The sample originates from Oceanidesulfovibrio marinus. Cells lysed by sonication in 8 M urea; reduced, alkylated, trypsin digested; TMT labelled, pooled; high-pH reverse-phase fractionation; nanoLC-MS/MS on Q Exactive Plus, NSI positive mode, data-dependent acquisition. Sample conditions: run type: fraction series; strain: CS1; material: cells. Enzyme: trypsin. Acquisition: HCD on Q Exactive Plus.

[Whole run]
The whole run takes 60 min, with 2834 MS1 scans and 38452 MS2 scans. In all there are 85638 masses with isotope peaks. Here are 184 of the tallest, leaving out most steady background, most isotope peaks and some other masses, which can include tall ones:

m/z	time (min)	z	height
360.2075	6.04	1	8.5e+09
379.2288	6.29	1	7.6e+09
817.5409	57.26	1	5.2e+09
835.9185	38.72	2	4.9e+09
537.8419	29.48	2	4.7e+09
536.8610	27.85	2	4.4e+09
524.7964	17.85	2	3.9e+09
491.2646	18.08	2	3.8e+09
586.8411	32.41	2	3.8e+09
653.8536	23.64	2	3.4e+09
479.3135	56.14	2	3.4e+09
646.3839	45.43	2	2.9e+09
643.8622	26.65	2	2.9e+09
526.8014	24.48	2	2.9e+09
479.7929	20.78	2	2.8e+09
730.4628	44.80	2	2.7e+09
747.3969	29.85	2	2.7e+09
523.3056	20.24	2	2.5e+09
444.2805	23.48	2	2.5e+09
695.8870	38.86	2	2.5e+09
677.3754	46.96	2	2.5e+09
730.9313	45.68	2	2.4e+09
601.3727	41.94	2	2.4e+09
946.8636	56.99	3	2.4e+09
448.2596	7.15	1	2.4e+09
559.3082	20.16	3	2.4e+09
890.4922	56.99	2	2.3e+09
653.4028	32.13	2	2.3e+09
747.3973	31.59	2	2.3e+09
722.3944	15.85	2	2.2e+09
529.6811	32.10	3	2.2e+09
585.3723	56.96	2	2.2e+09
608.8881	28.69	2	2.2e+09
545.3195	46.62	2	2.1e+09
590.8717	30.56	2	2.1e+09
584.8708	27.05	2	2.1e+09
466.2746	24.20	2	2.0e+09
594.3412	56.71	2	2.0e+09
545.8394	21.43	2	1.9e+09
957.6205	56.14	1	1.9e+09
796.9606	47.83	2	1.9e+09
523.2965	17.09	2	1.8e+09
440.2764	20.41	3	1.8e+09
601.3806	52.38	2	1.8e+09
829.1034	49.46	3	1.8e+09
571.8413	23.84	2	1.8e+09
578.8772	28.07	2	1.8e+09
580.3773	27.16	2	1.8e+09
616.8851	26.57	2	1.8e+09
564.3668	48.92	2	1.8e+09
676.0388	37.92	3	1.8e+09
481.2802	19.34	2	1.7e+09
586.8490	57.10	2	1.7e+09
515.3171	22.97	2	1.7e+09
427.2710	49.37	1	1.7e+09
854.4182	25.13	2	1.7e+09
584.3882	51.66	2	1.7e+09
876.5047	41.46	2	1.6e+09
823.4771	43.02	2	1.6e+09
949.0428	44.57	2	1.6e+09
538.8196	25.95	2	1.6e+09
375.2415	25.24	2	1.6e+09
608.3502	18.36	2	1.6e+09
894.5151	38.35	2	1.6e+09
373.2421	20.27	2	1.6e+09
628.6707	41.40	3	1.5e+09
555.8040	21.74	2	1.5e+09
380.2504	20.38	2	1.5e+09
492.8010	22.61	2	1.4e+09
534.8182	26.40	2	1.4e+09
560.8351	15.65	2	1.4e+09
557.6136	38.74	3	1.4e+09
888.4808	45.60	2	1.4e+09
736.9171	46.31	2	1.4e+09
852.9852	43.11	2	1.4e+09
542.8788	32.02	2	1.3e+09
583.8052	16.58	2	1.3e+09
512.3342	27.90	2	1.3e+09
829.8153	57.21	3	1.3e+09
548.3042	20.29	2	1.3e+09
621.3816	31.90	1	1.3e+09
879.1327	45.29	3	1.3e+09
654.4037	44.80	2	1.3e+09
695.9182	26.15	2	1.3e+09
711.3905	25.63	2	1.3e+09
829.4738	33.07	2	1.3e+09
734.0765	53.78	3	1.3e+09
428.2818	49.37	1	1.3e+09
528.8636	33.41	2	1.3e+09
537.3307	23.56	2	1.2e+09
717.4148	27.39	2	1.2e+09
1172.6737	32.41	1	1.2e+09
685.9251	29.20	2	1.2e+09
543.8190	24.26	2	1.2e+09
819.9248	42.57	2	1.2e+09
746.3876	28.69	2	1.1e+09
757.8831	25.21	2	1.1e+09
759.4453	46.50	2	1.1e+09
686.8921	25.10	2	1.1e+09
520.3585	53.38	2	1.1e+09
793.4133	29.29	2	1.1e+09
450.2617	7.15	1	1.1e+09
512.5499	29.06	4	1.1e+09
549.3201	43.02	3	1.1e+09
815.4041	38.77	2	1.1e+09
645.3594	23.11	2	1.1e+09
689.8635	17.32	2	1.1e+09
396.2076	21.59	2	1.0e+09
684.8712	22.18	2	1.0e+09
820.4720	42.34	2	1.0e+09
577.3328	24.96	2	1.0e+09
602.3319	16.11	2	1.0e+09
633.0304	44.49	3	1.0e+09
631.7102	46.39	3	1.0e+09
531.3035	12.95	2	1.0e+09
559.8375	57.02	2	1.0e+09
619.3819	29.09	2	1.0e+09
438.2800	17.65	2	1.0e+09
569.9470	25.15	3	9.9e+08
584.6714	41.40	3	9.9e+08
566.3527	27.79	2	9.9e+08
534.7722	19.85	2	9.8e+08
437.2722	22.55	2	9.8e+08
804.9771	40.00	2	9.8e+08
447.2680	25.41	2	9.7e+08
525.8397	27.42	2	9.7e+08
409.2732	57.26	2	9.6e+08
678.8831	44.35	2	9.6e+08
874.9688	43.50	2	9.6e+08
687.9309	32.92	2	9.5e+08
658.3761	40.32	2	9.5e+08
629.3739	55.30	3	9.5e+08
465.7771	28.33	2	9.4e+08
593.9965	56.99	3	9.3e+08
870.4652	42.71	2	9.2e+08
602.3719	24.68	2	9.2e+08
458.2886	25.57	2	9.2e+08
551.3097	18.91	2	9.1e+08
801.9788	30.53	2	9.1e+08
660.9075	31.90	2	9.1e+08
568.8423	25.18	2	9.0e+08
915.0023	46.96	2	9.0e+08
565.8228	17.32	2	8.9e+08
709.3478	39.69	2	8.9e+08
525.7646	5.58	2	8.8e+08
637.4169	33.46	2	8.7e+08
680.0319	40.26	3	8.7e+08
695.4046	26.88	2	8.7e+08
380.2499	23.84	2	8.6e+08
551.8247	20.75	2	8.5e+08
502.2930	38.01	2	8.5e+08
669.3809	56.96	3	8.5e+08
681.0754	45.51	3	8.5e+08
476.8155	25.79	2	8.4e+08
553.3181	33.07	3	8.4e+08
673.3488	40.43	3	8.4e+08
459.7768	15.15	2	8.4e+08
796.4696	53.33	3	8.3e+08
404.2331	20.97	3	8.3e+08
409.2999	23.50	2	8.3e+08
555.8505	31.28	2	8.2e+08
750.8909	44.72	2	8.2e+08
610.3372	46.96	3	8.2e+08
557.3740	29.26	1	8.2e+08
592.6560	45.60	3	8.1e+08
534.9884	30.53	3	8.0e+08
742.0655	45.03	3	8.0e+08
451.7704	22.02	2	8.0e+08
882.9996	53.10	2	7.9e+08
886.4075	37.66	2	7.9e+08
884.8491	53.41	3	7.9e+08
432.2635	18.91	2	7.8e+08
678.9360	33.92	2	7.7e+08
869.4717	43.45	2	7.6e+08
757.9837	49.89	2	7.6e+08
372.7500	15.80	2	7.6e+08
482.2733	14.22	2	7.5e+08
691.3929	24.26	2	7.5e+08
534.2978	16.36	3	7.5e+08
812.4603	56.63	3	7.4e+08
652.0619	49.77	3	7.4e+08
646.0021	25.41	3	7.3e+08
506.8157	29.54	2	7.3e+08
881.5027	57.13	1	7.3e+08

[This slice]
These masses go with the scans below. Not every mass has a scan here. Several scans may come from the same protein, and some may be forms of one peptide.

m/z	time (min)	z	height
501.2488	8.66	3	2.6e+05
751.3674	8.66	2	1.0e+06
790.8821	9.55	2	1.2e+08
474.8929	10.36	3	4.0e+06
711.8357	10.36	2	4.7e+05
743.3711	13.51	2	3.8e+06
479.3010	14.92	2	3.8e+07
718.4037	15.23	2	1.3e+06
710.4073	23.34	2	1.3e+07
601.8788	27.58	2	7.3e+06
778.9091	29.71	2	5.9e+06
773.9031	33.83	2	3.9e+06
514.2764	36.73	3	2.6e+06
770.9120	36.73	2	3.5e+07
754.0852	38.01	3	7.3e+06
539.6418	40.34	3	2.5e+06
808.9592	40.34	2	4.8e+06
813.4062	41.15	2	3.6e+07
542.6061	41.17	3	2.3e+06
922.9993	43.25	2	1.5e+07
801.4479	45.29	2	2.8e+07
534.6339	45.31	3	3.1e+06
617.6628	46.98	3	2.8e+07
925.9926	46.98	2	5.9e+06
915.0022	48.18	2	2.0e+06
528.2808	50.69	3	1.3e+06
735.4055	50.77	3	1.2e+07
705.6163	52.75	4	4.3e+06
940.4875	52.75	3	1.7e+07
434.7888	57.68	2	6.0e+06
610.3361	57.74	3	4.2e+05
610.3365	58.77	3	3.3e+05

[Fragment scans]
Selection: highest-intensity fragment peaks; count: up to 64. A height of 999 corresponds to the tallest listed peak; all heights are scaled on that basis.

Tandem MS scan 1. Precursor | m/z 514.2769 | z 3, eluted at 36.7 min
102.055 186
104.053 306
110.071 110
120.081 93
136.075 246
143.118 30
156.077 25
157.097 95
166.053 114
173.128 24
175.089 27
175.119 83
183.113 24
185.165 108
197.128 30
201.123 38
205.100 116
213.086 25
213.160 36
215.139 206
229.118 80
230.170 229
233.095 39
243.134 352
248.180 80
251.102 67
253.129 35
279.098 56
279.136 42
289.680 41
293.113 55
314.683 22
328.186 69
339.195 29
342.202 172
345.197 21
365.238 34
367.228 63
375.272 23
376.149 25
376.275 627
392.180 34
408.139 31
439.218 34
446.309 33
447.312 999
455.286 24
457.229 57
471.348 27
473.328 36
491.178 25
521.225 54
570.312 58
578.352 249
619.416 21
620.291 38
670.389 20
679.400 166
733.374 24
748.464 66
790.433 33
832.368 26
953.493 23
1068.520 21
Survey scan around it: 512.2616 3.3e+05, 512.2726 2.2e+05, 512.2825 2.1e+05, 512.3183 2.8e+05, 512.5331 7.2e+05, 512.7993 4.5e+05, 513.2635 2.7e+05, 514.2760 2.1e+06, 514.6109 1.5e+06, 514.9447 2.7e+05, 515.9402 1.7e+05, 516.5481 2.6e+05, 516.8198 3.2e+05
Ranking:
1. IEVIDYETMAK(+229.16) (0.99)
Labelled peaks: imm. E (102.055), imm. M (104.053), imm. Y (136.075), internal VI-CO (185.165), internal EV-CO (201.123), internal TM-CO (205.100), internal VI (213.160), a(2)+ (215.139), internal EV (229.118), intact tag (230.170), internal TM (233.095), b(2)+ (243.134), internal DY-CO (251.102), internal DY (279.098), y(3)++ (289.680), internal YE (293.113), internal VID (328.186), b(3)+ (342.202), y(1)+ (376.275), internal IDY (392.180), internal DYE (408.139), y(2)+ (447.312), b(4)+ (455.286), internal EVID (457.229), internal IDYE (521.225), b(5)+ (570.312), y(3)+ (578.352), y(4)+ (679.400), b(6)+ (733.374), y(5)-H2O+ (790.433), y(6)-H2O+ (953.493), y(7)-H2O+ (1068.520)

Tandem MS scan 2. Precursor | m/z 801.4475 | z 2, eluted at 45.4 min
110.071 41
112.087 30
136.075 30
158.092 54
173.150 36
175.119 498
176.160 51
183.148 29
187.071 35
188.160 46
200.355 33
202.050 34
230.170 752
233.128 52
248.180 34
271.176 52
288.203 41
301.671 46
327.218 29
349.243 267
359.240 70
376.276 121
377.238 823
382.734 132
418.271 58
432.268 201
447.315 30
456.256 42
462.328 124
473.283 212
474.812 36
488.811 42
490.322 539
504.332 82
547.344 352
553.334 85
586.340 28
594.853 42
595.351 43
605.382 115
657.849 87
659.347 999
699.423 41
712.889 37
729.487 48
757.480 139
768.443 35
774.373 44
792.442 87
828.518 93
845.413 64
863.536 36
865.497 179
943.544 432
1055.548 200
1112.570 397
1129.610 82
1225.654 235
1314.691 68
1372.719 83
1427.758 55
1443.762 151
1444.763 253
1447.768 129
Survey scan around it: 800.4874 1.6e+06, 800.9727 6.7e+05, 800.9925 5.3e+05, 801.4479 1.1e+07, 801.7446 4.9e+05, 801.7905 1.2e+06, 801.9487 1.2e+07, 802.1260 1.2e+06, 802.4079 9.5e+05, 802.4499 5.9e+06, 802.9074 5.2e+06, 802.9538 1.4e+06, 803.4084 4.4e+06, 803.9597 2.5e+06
Ranking:
1. (+229.16)-FLGPLADGENAIR (0.99)
Labelled peaks: imm. R-NH3 (112.087), y(1)-NH3+ (158.092), y(1)+ (175.119), internal AD (187.071), intact tag (230.170), y(2)-NH3+ (271.176), y(2)+ (288.203), a(1)+ (349.243), y(3)+ (359.240), b(1)+ (377.238), y(4)-NH3+ (456.256), a(2)+ (462.328), y(4)+ (473.283), b(2)+ (490.322), b(3)+ (547.344), y(6)+ (659.347), a(5)+ (729.487), b(5)+ (757.480), y(7)+ (774.373), precursor-H2O++ (792.442), b(6)+ (828.518), y(8)+ (845.413), b(7)+ (943.544), y(10)+ (1055.548), y(11)+ (1112.570), b(9)+ (1129.610), y(12)+ (1225.654), b(11)+ (1314.691)

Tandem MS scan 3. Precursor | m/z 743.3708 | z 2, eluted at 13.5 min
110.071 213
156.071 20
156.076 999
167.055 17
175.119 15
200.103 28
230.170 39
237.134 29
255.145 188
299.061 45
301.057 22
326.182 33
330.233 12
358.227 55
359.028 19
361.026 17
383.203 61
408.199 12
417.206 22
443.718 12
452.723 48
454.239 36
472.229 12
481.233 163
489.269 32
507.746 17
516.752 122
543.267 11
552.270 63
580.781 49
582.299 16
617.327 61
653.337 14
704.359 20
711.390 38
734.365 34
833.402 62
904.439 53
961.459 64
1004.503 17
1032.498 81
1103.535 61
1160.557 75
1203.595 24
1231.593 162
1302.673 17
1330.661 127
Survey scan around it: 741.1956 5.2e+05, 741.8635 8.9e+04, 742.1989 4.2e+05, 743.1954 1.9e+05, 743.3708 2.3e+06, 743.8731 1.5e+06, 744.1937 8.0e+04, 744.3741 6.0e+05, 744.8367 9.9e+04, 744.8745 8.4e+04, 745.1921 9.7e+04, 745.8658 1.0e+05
Ranking:
1. (+229.16)-QMQSEAGAAGAVH (0.99)
Labelled peaks: imm. H (110.071), y(1)+ (156.076), internal AGA (200.103), intact tag (230.170), y(2)-H2O+ (237.134), y(2)+ (255.145), y(3)+ (326.182), a(1)+ (330.233), b(1)+ (358.227), y(4)+ (383.203), y(5)+ (454.239), b(2)+ (489.269), y(7)+ (582.299), b(3)+ (617.327), y(8)+ (653.337), b(4)+ (704.359), precursor-H2O++ (734.365), b(5)+ (833.402), b(6)+ (904.439), b(7)+ (961.459), a(8)+ (1004.503), b(8)+ (1032.498), b(9)+ (1103.535), b(10)+ (1160.557), a(11)+ (1203.595), b(11)+ (1231.593), a(12)+ (1302.673), b(12)+ (1330.661)

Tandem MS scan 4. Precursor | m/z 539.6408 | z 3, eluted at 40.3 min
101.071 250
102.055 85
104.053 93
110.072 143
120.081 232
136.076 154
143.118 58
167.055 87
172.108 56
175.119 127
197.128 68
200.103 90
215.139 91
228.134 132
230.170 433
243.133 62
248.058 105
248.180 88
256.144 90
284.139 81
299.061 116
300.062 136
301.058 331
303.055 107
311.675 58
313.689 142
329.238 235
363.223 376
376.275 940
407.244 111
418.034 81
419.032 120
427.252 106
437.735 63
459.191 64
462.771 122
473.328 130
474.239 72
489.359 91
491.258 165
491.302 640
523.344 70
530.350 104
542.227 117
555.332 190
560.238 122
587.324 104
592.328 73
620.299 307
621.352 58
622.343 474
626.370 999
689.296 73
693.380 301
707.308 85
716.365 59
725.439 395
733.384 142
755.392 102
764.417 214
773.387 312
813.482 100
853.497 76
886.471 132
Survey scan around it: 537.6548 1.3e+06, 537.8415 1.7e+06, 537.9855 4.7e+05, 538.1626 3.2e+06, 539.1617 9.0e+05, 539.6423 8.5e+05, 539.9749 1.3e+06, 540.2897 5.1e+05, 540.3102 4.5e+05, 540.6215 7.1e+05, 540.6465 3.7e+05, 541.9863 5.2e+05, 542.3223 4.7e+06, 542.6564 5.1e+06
Ranking:
1. (+229.16)-VPQ(+0.98)AVQAAMDK(+229.16) (0.98)
Labelled peaks: imm. Q (101.071), imm. M (104.053), internal QA-CO (172.108), internal QA (200.103), internal VQ (228.134), intact tag (230.170), y(3)++ (311.675), b(1)+ (329.238), y(1)+ (376.275), y(6)-H2O++ (437.735), y(2)+ (491.302), b(3)+ (555.332), y(3)+ (622.343), b(4)+ (626.370), y(4)+ (693.380), b(5)+ (725.439), y(5)+ (764.417), b(6)+ (853.497)

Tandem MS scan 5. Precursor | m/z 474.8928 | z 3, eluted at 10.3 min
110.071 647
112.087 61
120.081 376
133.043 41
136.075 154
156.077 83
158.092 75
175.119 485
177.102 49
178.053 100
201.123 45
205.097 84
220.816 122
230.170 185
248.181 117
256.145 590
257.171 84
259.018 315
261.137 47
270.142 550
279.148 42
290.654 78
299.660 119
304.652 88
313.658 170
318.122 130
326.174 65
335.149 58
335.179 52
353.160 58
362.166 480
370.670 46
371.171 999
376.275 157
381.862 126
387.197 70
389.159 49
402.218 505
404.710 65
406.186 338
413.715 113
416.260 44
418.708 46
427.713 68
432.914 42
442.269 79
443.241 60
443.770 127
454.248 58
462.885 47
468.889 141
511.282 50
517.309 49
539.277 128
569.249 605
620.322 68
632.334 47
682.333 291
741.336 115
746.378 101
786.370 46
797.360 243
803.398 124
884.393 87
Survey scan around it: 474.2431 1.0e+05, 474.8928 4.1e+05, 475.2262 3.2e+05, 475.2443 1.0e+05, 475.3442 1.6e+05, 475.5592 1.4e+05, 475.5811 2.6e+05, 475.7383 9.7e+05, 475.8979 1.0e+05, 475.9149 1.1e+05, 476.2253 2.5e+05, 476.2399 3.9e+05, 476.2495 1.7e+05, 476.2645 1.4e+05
Ranking:
1. (+229.16)-GDHSDIYAC(+57.02)R (0.99)
Labelled peaks: imm. H (110.071), imm. R-NH3 (112.087), imm. C(cam) (133.043), imm. Y (136.075), y(1)-NH3+ (158.092), y(1)+ (175.119), intact tag (230.170), b(3)-H2O++ (261.137), b(3)++ (270.142), b(4)-H2O++ (304.652), b(4)++ (313.658), y(2)-NH3+ (318.122), y(2)+ (335.149), b(5)-H2O++ (362.166), b(5)++ (371.171), y(3)-NH3+ (389.159), b(2)+ (402.218), y(3)+ (406.186), b(6)-H2O++ (418.708), b(6)++ (427.713), precursor-H2O+++ (468.889), a(3)+ (511.282), b(3)+ (539.277), y(4)+ (569.249), y(5)+ (682.333), b(5)+ (741.336), y(6)+ (797.360), y(7)+ (884.393)

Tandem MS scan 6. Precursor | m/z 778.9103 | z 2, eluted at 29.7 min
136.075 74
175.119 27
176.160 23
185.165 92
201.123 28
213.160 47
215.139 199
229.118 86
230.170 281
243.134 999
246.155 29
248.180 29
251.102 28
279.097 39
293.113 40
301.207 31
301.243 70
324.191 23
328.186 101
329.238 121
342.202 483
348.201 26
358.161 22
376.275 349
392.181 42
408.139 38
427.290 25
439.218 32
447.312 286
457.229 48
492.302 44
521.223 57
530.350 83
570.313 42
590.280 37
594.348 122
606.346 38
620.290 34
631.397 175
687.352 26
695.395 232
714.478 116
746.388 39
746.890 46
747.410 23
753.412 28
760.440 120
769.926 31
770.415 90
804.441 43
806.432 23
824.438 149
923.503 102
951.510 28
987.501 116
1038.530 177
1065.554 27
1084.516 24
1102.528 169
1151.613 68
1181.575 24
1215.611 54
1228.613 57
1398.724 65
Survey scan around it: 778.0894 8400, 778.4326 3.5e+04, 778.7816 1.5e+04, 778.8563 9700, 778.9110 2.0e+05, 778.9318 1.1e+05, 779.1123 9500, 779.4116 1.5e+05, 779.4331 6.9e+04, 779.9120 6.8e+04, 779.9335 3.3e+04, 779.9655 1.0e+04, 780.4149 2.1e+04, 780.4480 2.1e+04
Compared with scan 1, the neutral mass is about 16.00 Da heavier. Recurring here: that scan's b(2)+, b(3)+, b(5)+, y(1)+ and y(2)+. Shifted by that mass: scan 1's y(3)+ to 594.348, y(4)+ to 695.395.
Ranking:
1. IEVIDYETM(+15.99)AK(+229.16) (0.99)
Labelled peaks: imm. Y (136.075), internal VI-CO (185.165), internal EV-CO (201.123), internal VI (213.160), a(2)+ (215.139), internal EV (229.118), intact tag (230.170), b(2)+ (243.134), internal DY-CO (251.102), internal DY (279.097), internal YE (293.113), b(3)-H2O+ (324.191), internal VID (328.186), b(3)+ (342.202), y(1)+ (376.275), internal IDY (392.181), internal DYE (408.139), y(2)+ (447.312), internal EVID (457.229), internal IDYE (521.223), y(3)-CH4SO+ (530.350), b(5)+ (570.313), y(3)+ (594.348), y(4)-CH4SO+ (631.397), y(4)+ (695.395), y(5)-CH4SO+ (760.440), y(5)-H2O+ (806.432), y(5)+ (824.438), y(6)-CH4SO+ (923.503), y(6)+ (987.501), y(7)-CH4SO+ (1038.530), y(7)-H2O+ (1084.516), y(7)+ (1102.528), y(8)-CH4SO+ (1151.613), y(8)+ (1215.611)

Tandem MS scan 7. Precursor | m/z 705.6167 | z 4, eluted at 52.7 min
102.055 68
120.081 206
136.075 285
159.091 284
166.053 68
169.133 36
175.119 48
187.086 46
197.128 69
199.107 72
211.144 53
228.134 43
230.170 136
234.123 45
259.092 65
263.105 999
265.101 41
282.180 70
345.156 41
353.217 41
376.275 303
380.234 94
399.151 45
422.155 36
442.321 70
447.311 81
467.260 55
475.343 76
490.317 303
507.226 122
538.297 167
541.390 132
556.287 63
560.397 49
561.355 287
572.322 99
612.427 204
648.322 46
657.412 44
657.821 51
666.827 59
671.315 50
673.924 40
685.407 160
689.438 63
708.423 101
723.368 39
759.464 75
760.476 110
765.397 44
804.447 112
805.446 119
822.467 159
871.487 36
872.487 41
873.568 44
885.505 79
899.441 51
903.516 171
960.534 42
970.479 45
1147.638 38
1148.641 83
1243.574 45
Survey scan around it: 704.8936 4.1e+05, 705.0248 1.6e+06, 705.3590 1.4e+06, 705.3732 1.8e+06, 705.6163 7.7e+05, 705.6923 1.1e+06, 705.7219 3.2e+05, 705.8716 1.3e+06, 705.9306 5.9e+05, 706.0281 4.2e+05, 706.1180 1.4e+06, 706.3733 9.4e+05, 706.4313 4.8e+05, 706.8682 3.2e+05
Ranking:
1. (+229.16)-VIVAM(+15.99)GSGC(+57.02)ETIEEYINFANK(+229.16) (0.99)
Labelled peaks: imm. E (102.055), imm. F (120.081), imm. Y (136.075), intact tag (230.170), y(1)+ (376.275), internal EEY (422.155), b(2)+ (442.321), y(2)+ (490.317), b(3)+ (541.390), y(3)+ (561.355), b(4)+ (612.427), y(4)+ (708.423), b(5)+ (759.464), y(5)-NH3+ (805.446), y(5)+ (822.467), b(7)-H2O+ (885.505), b(7)+ (903.516), b(8)+ (960.534)

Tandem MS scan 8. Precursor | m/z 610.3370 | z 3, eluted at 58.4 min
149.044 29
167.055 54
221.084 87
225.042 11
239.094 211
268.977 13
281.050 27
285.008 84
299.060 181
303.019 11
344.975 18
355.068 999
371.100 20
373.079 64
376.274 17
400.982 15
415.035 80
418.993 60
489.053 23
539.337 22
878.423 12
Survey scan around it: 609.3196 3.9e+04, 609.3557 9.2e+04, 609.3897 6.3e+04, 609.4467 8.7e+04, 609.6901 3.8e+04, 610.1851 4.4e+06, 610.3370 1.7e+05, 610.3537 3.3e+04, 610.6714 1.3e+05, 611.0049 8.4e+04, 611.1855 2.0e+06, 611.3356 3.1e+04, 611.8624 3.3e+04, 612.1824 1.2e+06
Ranking:
1. (+229.16)-EFSPGMVEAIYK(+229.16) (0.90)
Labelled peaks: y(1)+ (376.274), y(2)+ (539.337), b(6)+ (878.423)

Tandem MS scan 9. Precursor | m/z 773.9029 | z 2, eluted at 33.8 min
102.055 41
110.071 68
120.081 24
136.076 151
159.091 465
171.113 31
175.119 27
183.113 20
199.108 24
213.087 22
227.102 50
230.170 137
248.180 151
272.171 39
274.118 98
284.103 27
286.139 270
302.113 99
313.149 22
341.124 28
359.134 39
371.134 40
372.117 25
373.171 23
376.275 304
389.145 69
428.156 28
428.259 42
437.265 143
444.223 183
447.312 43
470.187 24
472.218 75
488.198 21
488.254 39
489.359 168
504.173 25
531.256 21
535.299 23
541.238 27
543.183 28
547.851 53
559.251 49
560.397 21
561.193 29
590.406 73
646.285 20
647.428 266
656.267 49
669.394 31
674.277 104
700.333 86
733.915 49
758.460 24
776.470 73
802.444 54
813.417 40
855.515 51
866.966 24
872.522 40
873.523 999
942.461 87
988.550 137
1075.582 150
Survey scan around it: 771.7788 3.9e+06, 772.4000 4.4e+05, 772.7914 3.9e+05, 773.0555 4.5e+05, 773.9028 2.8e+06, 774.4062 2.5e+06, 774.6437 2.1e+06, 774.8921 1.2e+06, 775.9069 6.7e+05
Ranking:
1. LGDWSDPEGTLK(+229.16) (0.99)
Labelled peaks: imm. E (102.055), imm. W (159.091), b(2)+ (171.113), internal PE-CO (199.108), internal DP (213.087), internal PE (227.102), intact tag (230.170), internal WS (274.118), b(3)+ (286.139), internal DW (302.113), internal GDW (359.134), internal DWS-H2O (371.134), y(1)+ (376.275), internal DWS (389.145), y(6)-H2O++ (428.259), y(6)++ (437.265), a(4)+ (444.223), b(4)+ (472.218), y(2)+ (489.359), internal DWSD (504.173), a(5)+ (531.256), b(5)-H2O+ (541.238), b(5)+ (559.251), y(3)+ (590.406), a(6)+ (646.285), y(4)+ (647.428), b(6)-H2O+ (656.267), b(6)+ (674.277), y(5)-H2O+ (758.460), y(5)+ (776.470), y(6)-H2O+ (855.515), y(6)+ (873.523), y(7)+ (988.550), y(8)+ (1075.582)

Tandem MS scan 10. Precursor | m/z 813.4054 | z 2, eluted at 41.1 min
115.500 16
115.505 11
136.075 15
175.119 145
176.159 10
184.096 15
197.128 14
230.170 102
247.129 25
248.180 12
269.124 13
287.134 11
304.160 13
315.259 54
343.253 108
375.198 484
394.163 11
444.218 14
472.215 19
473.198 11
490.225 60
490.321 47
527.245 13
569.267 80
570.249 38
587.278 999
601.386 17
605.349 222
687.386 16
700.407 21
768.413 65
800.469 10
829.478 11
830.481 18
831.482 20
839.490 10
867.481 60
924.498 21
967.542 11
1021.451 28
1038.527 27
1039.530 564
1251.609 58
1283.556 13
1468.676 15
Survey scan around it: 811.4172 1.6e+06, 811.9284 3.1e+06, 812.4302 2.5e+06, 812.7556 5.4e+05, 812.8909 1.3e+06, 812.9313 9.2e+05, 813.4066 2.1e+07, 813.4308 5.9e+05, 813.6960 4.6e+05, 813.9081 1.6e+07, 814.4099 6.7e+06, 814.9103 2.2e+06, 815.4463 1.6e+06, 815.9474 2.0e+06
Ranking:
1. (+229.16)-LFDYVGDPN(+0.98)AER (0.99)
Labelled peaks: imm. Y (136.075), y(1)+ (175.119), intact tag (230.170), y(2)-NH3+ (287.134), y(2)+ (304.160), a(1)+ (315.259), b(1)+ (343.253), y(3)+ (375.198), y(4)-H2O+ (472.215), y(4)-NH3+ (473.198), y(4)+ (490.225), b(2)+ (490.321), y(5)-H2O+ (569.267), y(5)-NH3+ (570.249), y(5)+ (587.278), b(3)+ (605.349), b(4)+ (768.413), a(5)+ (839.490), b(5)+ (867.481), b(6)+ (924.498), y(9)+ (1021.451), b(7)+ (1039.530), b(9)+ (1251.609), y(11)+ (1283.556)

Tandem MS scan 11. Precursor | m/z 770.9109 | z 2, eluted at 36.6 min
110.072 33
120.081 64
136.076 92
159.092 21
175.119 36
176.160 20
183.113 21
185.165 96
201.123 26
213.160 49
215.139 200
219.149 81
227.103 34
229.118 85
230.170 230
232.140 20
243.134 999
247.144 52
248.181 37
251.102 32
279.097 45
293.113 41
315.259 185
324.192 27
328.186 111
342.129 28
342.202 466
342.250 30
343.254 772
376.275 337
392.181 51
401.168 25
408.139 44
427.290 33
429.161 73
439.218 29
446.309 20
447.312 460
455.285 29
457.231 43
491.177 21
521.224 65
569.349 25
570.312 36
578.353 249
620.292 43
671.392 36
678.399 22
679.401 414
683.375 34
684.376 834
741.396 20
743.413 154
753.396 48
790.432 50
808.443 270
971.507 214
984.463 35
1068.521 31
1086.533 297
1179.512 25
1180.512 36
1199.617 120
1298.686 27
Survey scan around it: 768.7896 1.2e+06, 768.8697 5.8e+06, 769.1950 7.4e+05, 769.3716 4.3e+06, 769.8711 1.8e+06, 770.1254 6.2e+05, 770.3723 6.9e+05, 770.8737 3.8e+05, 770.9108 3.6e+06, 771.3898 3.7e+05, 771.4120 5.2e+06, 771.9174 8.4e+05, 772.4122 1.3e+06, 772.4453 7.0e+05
The same neutral mass as scan 1, at another charge and at about the same time. Shared peaks include that scan's b(2)+, b(3)+, b(4)+, b(5)+, y(1)+, y(2)+, y(3)+ and y(4)+.
Ranking:
1. IEVIDYETMAK(+229.16) (0.99)
Labelled peaks: imm. Y (136.076), internal VI-CO (185.165), internal EV-CO (201.123), internal VI (213.160), a(2)+ (215.139), internal EV (229.118), intact tag (230.170), b(2)+ (243.134), internal DY-CO (251.102), internal DY (279.097), internal YE (293.113), b(3)-H2O+ (324.192), internal VID (328.186), b(3)+ (342.202), y(1)+ (376.275), internal IDY (392.181), internal DYE (408.139), a(4)+ (427.290), y(2)+ (447.312), b(4)+ (455.285), internal EVID (457.231), internal IDYE (521.224), b(5)+ (570.312), y(3)+ (578.353), y(4)+ (679.401), y(5)-H2O+ (790.432), y(5)+ (808.443), y(6)+ (971.507), y(7)-H2O+ (1068.521), y(7)+ (1086.533), y(8)+ (1199.617), y(9)+ (1298.686)

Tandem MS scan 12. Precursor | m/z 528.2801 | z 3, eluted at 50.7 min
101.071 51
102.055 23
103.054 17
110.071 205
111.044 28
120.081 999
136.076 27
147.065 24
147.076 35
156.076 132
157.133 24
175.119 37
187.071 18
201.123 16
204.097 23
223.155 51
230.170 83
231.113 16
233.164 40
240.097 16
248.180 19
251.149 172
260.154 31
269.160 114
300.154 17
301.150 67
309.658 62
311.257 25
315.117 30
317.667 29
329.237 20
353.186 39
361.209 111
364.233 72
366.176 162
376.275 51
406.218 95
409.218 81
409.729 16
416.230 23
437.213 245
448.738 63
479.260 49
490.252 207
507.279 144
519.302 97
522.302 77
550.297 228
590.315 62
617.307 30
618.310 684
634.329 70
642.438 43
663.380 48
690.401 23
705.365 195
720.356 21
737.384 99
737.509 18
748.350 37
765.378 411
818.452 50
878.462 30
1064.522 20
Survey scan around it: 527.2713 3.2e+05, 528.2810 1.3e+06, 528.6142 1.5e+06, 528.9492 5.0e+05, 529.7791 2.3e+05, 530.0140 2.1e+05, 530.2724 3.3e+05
Ranking:
1. (+229.16)-MEQFLADLHIH (0.99)
Labelled peaks: imm. Q (101.071), imm. E (102.055), imm. H (110.071), imm. F (120.081), y(1)+ (156.076), internal AD (187.071), intact tag (230.170), y(2)-H2O+ (251.149), y(4)++ (260.154), y(2)+ (269.160), internal LAD (300.154), y(5)++ (317.667), y(6)++ (353.186), b(1)+ (361.209), internal LHI (364.233), internal DLH (366.176), y(3)+ (406.218), y(7)++ (409.729), internal ADLH (437.213), internal DLHI (479.260), b(2)+ (490.252), y(4)+ (519.302), a(3)+ (590.315), b(3)+ (618.310), y(5)+ (634.329), y(6)+ (705.365), a(4)+ (737.384), b(4)-NH3+ (748.350), b(4)+ (765.378), y(7)+ (818.452), b(5)+ (878.462), b(7)+ (1064.522)

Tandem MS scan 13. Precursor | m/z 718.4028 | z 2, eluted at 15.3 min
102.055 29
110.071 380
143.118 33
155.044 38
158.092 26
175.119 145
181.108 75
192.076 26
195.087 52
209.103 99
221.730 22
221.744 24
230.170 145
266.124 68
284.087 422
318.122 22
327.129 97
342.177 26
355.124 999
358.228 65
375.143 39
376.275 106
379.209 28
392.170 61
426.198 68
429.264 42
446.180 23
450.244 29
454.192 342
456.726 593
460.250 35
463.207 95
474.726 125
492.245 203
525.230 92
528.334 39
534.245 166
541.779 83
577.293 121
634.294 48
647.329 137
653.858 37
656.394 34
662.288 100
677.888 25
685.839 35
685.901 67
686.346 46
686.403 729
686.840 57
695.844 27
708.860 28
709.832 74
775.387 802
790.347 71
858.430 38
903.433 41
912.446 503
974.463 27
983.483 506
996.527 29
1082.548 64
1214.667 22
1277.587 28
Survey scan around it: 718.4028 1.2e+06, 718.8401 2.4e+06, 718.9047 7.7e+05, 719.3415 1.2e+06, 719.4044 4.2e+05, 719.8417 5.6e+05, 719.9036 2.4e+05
Ranking: unidentified

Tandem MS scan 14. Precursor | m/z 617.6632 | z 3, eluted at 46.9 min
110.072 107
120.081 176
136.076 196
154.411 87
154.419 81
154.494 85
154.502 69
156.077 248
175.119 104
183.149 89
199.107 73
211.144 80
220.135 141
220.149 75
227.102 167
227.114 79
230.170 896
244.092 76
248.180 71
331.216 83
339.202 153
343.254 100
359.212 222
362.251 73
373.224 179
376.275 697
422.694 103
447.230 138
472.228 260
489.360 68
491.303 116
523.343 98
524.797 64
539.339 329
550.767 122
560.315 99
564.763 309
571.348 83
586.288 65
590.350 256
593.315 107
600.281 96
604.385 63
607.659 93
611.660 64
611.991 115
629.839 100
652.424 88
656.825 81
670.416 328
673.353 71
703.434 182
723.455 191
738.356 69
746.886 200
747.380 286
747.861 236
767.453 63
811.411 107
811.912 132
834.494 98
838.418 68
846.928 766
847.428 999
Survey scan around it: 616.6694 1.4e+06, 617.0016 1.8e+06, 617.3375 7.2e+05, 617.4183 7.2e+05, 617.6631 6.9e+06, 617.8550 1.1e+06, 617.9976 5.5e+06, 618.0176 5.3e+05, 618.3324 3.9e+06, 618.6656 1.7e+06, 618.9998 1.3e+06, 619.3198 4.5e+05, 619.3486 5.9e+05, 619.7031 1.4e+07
Ranking:
1. (+229.16)-EFSPGMVEAIYK(+229.16) plus a sodium ion in place of a proton (+21.982 Da), site not determined (0.90)
Labelled peaks: imm. F (120.081), imm. Y (136.076), intact tag (230.170), a(1)+ (331.216), b(1)+ (359.212), y(1)+ (376.275), y(2)+ (539.339), b(3)+ (593.315), precursor-H2O+++ (611.660), precursor-NH3+++ (611.991), y(9)++ (629.839), y(3)+ (652.424), y(10)++ (673.353), y(4)+ (723.455), y(11)++ (746.886), b(5)+ (747.380)

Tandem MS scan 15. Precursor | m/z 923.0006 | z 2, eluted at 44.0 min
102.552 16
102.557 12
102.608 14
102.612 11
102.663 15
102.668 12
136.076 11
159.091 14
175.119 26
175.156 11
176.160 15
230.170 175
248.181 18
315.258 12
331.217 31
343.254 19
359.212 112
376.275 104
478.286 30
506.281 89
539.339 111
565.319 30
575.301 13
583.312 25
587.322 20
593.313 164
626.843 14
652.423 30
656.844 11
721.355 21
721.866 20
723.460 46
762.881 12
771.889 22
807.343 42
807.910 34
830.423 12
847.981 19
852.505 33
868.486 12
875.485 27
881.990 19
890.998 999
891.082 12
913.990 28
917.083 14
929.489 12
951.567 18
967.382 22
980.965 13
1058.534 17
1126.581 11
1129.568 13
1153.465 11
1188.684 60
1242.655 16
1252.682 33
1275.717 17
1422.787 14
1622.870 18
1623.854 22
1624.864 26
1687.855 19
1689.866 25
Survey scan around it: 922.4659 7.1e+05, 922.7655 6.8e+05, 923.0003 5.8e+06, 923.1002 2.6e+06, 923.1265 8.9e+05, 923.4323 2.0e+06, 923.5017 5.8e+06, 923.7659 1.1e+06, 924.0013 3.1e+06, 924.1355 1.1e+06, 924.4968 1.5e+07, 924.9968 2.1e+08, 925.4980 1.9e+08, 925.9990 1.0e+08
Against scan 14, the neutral mass is about 5.98 Da lighter. Shared peaks include that scan's b(1)+, b(3)+, y(1)+, y(2)+, y(3)+ and y(4)+. Shifted by that mass, divided by the ion's charge: scan 14's y(9)++ to 626.843.
Ranking:
1. (+229.16)-EFSPGM(+15.99)VEAIYK(+229.16) (0.99)
Labelled peaks: imm. Y (136.076), intact tag (230.170), a(1)+ (331.217), b(1)+ (359.212), y(1)+ (376.275), a(2)+ (478.286), b(2)+ (506.281), y(2)+ (539.339), a(3)+ (565.319), b(3)-H2O+ (575.301), b(3)+ (593.313), y(9)++ (626.843), y(3)+ (652.423), y(4)+ (723.460), b(6)-CH4SO+ (830.423), y(5)+ (852.505), precursor-CH4SO++ (890.998), precursor-H2O++ (913.990), b(7)-CH4SO+ (929.489), y(6)+ (951.567), b(8)-CH4SO+ (1058.534), b(9)-CH4SO+ (1129.568), y(9)-CH4SO+ (1188.684), b(10)-CH4SO+ (1242.655), y(9)+ (1252.682), y(10)-CH4SO+ (1275.717), y(11)-CH4SO+ (1422.787)

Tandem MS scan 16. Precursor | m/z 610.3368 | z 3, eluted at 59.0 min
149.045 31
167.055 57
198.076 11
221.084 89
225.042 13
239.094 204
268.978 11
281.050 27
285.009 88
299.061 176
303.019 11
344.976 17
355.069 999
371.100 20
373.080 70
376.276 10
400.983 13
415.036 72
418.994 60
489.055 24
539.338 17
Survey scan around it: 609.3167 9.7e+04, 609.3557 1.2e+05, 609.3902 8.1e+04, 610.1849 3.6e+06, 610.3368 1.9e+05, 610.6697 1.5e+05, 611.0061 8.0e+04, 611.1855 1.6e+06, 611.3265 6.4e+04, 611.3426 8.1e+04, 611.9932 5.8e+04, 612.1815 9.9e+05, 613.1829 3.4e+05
Ranking:
1. (+229.16)-EFSPGMVEAIYK(+229.16) (0.60)
Labelled peaks: y(1)+ (376.276), y(2)+ (539.338)

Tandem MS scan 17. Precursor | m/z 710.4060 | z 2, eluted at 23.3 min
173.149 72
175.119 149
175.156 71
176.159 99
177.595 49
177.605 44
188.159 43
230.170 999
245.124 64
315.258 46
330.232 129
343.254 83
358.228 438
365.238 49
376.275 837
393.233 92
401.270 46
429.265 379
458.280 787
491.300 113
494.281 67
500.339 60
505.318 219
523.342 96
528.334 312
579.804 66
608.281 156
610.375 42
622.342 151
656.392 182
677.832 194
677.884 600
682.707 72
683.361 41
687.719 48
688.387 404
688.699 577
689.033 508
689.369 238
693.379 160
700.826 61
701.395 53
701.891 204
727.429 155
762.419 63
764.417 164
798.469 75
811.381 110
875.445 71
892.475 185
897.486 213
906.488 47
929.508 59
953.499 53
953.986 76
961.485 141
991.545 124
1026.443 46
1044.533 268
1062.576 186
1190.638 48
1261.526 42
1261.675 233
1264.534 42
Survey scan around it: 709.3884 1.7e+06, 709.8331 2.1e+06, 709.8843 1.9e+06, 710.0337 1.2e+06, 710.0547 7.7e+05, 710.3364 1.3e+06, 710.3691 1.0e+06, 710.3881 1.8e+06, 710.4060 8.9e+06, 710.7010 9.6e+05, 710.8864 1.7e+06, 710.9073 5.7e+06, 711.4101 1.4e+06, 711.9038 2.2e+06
Compared with scan 4, the neutral mass is about 197.10 Da lighter. Recurring here: scan 4's y(1)+, y(2)+, y(3)+, y(4)+ and y(5)+. Moved by the same mass: that scan's b(3)+ to 358.228 (b(1)+ here), b(4)+ to 429.265 (b(2)+ here), b(5)+ to 528.334 (b(3)+ here), b(6)+ to 656.392 (b(4)+ here).
Ranking:
1. (+229.16)-QAVQAAMDK(+229.16) (0.99)
Labelled peaks: intact tag (230.170), a(1)+ (330.232), b(1)+ (358.228), y(1)+ (376.275), a(2)+ (401.270), b(2)+ (429.265), y(2)+ (491.300), a(3)+ (500.339), b(3)+ (528.334), y(3)+ (622.342), b(4)+ (656.392), y(4)+ (693.379), precursor-H2O++ (701.395), precursor-NH3++ (701.891), b(5)+ (727.429), y(5)+ (764.417), b(6)+ (798.469), y(6)-NH3+ (875.445), y(6)+ (892.475), b(7)+ (929.508), y(7)+ (991.545), b(8)+ (1044.533), y(8)+ (1062.576)

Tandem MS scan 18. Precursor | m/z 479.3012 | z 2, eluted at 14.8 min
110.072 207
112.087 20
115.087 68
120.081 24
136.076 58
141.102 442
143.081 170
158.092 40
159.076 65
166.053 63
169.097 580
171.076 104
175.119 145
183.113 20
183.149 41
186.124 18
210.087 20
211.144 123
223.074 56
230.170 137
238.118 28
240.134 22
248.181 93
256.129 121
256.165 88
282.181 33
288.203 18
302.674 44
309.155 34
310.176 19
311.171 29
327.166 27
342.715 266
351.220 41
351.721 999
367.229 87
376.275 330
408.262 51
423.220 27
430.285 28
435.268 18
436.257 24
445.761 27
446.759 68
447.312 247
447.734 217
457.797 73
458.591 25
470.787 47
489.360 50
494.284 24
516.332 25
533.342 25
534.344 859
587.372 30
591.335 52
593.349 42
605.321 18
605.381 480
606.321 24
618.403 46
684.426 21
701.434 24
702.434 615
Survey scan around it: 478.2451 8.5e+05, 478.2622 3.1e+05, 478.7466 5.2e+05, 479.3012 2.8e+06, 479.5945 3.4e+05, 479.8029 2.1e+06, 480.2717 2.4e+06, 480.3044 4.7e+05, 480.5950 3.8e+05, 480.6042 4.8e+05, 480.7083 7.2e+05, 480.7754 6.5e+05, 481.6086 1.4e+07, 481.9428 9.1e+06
Ranking:
1. AALPASAK(+229.16) (0.99)
Labelled peaks: a(2)+ (115.087), internal PA-CO (141.102), b(2)+ (143.081), internal AS (159.076), internal PA (169.097), internal LP-CO (183.149), internal LP (211.144), intact tag (230.170), internal PAS-H2O (238.118), internal PAS (256.129), b(3)+ (256.165), internal ALP (282.181), internal PASA (327.166), y(5)-H2O++ (342.715), y(5)++ (351.721), y(1)+ (376.275), y(6)++ (408.262), y(2)-NH3+ (430.285), y(7)-NH3++ (435.268), y(2)+ (447.312), precursor-NH3++ (470.787), y(3)-H2O+ (516.332), y(3)+ (534.344), y(4)-H2O+ (587.372), y(4)+ (605.381), y(5)-H2O+ (684.426), y(5)+ (702.434)

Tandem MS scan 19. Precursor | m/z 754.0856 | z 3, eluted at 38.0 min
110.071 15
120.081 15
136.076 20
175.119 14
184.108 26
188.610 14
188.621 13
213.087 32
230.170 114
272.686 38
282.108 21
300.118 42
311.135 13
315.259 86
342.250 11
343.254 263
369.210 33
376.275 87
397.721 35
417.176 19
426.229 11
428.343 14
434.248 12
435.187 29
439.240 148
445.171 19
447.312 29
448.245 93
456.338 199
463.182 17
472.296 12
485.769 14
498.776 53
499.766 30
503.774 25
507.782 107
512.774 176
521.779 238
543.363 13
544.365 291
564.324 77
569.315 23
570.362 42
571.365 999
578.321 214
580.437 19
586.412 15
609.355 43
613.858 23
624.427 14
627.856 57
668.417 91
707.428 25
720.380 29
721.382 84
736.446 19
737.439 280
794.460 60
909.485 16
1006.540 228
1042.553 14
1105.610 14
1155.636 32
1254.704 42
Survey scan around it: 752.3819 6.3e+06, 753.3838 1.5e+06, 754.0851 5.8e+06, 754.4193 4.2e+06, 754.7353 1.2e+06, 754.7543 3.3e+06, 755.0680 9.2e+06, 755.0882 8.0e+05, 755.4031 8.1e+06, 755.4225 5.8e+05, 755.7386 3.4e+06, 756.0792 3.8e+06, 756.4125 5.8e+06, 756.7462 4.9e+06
Ranking:
1. (+229.16)-ELHQGTFLVPDSYPAK(+229.16) (0.98)
Labelled peaks: imm. H (110.071), imm. F (120.081), imm. Y (136.076), internal PD (213.087), intact tag (230.170), y(3)++ (272.686), internal PDS-H2O (282.108), internal PDS (300.118), b(4)++ (369.210), y(1)+ (376.275), b(5)++ (397.721), b(6)-H2O++ (439.240), y(2)+ (447.312), b(6)++ (448.245), internal PDSY (463.182), b(2)+ (472.296), y(7)++ (503.774), b(7)-H2O++ (512.774), b(7)++ (521.779), y(3)+ (544.365), b(8)-H2O++ (569.315), b(8)++ (578.321), b(3)+ (609.355), b(9)++ (627.856), y(4)+ (707.428), b(4)-NH3+ (720.380), y(5)+ (794.460), y(6)+ (909.485), y(7)+ (1006.540), b(7)+ (1042.553), y(8)+ (1105.610), b(8)+ (1155.636), b(9)+ (1254.704)

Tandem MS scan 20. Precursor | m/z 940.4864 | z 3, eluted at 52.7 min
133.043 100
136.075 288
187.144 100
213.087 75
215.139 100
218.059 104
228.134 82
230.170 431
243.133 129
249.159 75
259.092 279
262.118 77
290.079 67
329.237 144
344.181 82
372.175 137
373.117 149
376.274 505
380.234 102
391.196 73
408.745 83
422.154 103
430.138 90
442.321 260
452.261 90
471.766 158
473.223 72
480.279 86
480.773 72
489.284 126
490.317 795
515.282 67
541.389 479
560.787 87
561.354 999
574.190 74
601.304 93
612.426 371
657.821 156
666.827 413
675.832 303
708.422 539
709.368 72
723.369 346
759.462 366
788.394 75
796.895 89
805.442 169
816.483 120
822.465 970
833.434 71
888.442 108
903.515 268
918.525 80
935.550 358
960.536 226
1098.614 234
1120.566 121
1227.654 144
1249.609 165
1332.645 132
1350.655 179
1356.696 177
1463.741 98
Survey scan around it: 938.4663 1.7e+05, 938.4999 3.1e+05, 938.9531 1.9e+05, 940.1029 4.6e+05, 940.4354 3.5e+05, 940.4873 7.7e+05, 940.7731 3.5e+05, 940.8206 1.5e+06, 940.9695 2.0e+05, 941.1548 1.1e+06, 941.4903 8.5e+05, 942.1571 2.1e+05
The same neutral mass as scan 7, in a different charge state and at about the same time. Recurring here: that scan's b(5)+, b(7)+, b(8)+, y(1)+, y(2)+, y(3)+, y(4)+ and y(5)+.
Ranking:
1. (+229.16)-VIVAM(+15.99)GSGC(+57.02)ETIEEYINFANK(+229.16) (0.99)
Labelled peaks: imm. C(cam) (133.043), imm. Y (136.075), internal TI-CO (187.144), internal TI (215.139), internal GC(+57.02) (218.059), internal IN (228.134), intact tag (230.170), internal IE (243.133), internal EE (259.092), internal NF (262.118), internal C(+57.02)E (290.079), b(1)+ (329.237), internal ETI (344.181), internal IEE (372.175), y(1)+ (376.274), internal YIN (391.196), internal EEY (422.154), b(2)+ (442.321), internal ETIE (473.223), y(2)+ (490.317), b(3)+ (541.389), y(3)+ (561.354), b(4)+ (612.426), y(4)+ (708.422), b(5)+ (759.462), y(5)-NH3+ (805.442), b(6)+ (816.483), y(5)+ (822.465), b(7)+ (903.515), y(6)-NH3+ (918.525), y(6)+ (935.550), b(8)+ (960.536), y(7)+ (1098.614), b(9)+ (1120.566), y(8)+ (1227.654), b(10)+ (1249.609), b(11)-H2O+ (1332.645), b(11)+ (1350.655), y(9)+ (1356.696), b(12)+ (1463.741)

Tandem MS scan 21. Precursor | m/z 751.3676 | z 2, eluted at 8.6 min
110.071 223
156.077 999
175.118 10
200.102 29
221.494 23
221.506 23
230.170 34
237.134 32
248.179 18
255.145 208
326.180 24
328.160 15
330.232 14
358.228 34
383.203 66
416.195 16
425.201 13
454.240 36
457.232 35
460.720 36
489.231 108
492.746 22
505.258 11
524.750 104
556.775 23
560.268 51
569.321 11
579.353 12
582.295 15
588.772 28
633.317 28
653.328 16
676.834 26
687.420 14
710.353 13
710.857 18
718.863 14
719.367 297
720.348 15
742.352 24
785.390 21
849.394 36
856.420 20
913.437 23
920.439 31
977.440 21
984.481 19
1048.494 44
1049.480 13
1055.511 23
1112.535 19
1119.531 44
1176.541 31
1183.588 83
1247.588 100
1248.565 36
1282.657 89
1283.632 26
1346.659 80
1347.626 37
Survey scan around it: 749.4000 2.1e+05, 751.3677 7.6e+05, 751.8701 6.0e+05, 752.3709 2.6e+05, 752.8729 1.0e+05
Against scan 3, this peptide measures about 15.99 Da heavier. Shared peaks include scan 3's b(1)+, y(1)+, y(2)+, y(3)+, y(4)+, y(5)+, y(7)+ and y(8)+. Moved by the same mass: that scan's b(2)+ to 505.258, b(3)+ to 633.317, b(4)+ to 720.348, b(5)+ to 849.394, b(6)+ to 920.439.
Ranking:
1. (+229.16)-QM(+15.99)QSEAGAAGAVH (0.99)
Labelled peaks: imm. H (110.071), y(1)+ (156.077), internal AGA (200.102), intact tag (230.170), y(2)-H2O+ (237.134), y(2)+ (255.145), y(3)+ (326.180), a(1)+ (330.232), b(1)+ (358.228), y(4)+ (383.203), y(5)+ (454.240), b(2)+ (505.258), b(3)-CH4SO+ (569.321), y(7)+ (582.295), b(3)+ (633.317), y(8)+ (653.328), precursor-CH4SO++ (719.367), b(4)+ (720.348), precursor-H2O++ (742.352), b(5)+ (849.394), b(6)+ (920.439), b(7)+ (977.440), b(8)+ (1048.494), b(9)+ (1119.531), b(10)+ (1176.541), b(11)-CH4SO+ (1183.588), b(11)+ (1247.588), b(12)-CH4SO+ (1282.657), b(12)+ (1346.659)

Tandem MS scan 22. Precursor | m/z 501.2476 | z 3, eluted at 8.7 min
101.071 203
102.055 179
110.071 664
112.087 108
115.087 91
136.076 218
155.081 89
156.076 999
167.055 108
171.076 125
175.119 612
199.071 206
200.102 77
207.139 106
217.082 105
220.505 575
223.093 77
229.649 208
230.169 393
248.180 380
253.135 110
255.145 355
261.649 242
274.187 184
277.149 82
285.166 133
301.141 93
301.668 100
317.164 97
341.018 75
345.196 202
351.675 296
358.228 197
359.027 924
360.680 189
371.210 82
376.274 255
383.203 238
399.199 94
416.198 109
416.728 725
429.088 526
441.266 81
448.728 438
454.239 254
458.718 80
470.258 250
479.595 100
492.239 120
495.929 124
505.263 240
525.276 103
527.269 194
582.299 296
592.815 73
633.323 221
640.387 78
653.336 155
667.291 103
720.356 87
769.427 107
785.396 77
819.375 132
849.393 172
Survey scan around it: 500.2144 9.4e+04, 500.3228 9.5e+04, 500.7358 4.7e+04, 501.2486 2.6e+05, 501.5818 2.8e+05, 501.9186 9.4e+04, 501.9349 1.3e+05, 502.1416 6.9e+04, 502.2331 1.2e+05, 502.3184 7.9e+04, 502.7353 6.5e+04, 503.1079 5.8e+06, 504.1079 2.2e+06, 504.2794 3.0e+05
Same neutral mass as scan 21, at another charge and at about the same time. Shared peaks include that scan's b(4)+, b(5)+, y(1)+, y(2)+, y(4)+, y(5)+, y(7)+ and y(8)+.
Ranking:
1. (+229.16)-QM(+15.99)QSEAGAAGAVH (0.99)
Labelled peaks: imm. Q (101.071), imm. E (102.055), imm. H (110.071), y(1)+ (156.076), internal AGA (200.102), intact tag (230.169), y(2)+ (255.145), b(1)+ (358.228), y(4)+ (383.203), b(2)-CH4SO+ (441.266), y(5)+ (454.239), b(2)+ (505.263), y(6)+ (525.276), y(7)+ (582.299), b(3)+ (633.323), y(8)+ (653.336), b(4)+ (720.356), b(5)-CH4SO+ (785.396), b(5)+ (849.393)

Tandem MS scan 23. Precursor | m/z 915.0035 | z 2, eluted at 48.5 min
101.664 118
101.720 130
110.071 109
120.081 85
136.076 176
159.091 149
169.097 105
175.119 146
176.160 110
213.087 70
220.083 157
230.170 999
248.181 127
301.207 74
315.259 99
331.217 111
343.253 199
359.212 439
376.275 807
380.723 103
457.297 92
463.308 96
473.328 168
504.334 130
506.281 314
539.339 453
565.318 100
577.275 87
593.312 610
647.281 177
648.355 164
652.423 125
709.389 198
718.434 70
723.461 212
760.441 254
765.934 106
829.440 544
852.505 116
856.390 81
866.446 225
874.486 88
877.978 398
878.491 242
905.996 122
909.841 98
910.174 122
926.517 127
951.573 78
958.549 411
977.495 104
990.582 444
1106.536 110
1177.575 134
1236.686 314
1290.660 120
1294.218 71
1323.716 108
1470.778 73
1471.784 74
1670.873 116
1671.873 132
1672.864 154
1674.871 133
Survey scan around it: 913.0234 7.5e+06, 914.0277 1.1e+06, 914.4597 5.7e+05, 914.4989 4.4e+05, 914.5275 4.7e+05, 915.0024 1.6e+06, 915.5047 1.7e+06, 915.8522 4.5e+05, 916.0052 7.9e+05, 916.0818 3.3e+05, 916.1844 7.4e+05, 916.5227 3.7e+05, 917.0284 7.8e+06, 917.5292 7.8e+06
Compared with scan 15, this peptide measures about 15.99 Da lighter. Shared peaks include scan 15's b(2)+, b(3)+, y(1)+, y(2)+, y(3)+, y(4)+, y(5)+ and y(6)+. Shifted by that mass: that scan's y(9)+ to 1236.686.
Ranking:
1. (+229.16)-EFSPGMVEAIYK(+229.16) (0.99)
Labelled peaks: imm. F (120.081), imm. Y (136.076), intact tag (230.170), a(1)+ (331.217), b(1)+ (359.212), y(1)+ (376.275), b(2)+ (506.281), y(2)+ (539.339), a(3)+ (565.318), b(3)+ (593.312), y(3)+ (652.423), y(4)+ (723.461), y(5)+ (852.505), precursor-H2O++ (905.996), y(6)+ (951.573), b(7)+ (977.495), b(8)+ (1106.536), b(9)+ (1177.575), y(9)+ (1236.686), b(10)+ (1290.660), y(10)+ (1323.716), y(11)+ (1470.778), y(11)+ isotope (1471.784)

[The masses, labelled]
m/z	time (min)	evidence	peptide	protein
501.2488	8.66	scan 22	(+229.16)-QM(+15.99)QSEAGAAGAVH	nifJ
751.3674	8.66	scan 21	(+229.16)-QM(+15.99)QSEAGAAGAVH	nifJ
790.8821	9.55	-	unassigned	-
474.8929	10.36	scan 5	(+229.16)-GDHSDIYAC(+57.02)R	nifJ
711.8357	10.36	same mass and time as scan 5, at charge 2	(+229.16)-GDHSDIYAC(+57.02)R	nifJ
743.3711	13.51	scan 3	(+229.16)-QMQSEAGAAGAVH	nifJ
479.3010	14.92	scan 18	AALPASAK(+229.16)	nifJ
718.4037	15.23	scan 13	unassigned	-
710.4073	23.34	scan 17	(+229.16)-QAVQAAMDK(+229.16)	nifJ
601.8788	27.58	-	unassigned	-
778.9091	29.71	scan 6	IEVIDYETM(+15.99)AK(+229.16)	nifJ
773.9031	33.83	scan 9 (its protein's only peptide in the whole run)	LGDWSDPEGTLK(+229.16)	rsmI (rests on one peptide)
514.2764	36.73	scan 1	IEVIDYETMAK(+229.16)	nifJ
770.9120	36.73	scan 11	IEVIDYETMAK(+229.16)	nifJ
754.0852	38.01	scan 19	(+229.16)-ELHQGTFLVPDSYPAK(+229.16)	DNA helicase UvrD (A0ABX6NKU3)
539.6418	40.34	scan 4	(+229.16)-VPQ(+0.98)AVQAAMDK(+229.16)	nifJ
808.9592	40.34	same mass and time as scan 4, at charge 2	(+229.16)-VPQ(+0.98)AVQAAMDK(+229.16)	nifJ
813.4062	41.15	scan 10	(+229.16)-LFDYVGDPN(+0.98)AER	nifJ
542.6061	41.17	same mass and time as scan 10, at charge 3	(+229.16)-LFDYVGDPN(+0.98)AER	nifJ
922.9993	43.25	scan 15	(+229.16)-EFSPGM(+15.99)VEAIYK(+229.16)	nifJ
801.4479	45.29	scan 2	(+229.16)-FLGPLADGENAIR	DNA helicase UvrD (A0ABX6NKU3)
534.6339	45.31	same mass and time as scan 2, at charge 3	(+229.16)-FLGPLADGENAIR	DNA helicase UvrD (A0ABX6NKU3)
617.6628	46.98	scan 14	(+229.16)-EFSPGMVEAIYK(+229.16) plus a sodium ion in place of a proton (+21.982 Da), site not determined	nifJ
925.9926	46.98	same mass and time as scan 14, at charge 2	(+229.16)-EFSPGMVEAIYK(+229.16) with a sodium ion in place of a proton (+21.982 Da) (unlocalised)	nifJ
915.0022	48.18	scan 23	(+229.16)-EFSPGMVEAIYK(+229.16)	nifJ
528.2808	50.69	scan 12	(+229.16)-MEQFLADLHIH	DNA helicase UvrD (A0ABX6NKU3)
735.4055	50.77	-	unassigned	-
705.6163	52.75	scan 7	(+229.16)-VIVAM(+15.99)GSGC(+57.02)ETIEEYINFANK(+229.16)	nifJ
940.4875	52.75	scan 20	(+229.16)-VIVAM(+15.99)GSGC(+57.02)ETIEEYINFANK(+229.16)	nifJ
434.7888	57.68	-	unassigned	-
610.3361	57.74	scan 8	(+229.16)-EFSPGMVEAIYK(+229.16)	nifJ
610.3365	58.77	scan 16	(+229.16)-EFSPGMVEAIYK(+229.16) (uncertain)	nifJ, if the peptide is right

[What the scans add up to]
- Scans 1, 3, 4, 5, 6, 7, 8, 10, 11, 14, 15, 17, 18, 20, 21, 22 and 23: 9 peptides of Pyruvate:ferredoxin oxidoreductase (nifJ, A0ABX6NC80). These scans cover residues 60-72, 125-134, 183-193, 239-249, 260-292, 315-322 and 368-379 of its 1219 residues. Scan 16 may belong here too.
- Scans 2, 12 and 19: 3 peptides of DNA helicase UvrD (E8L03_15535, A0ABX6NKU3). These scans cover residues 1-11, 424-439 and 1066-1078 of its 1097 residues.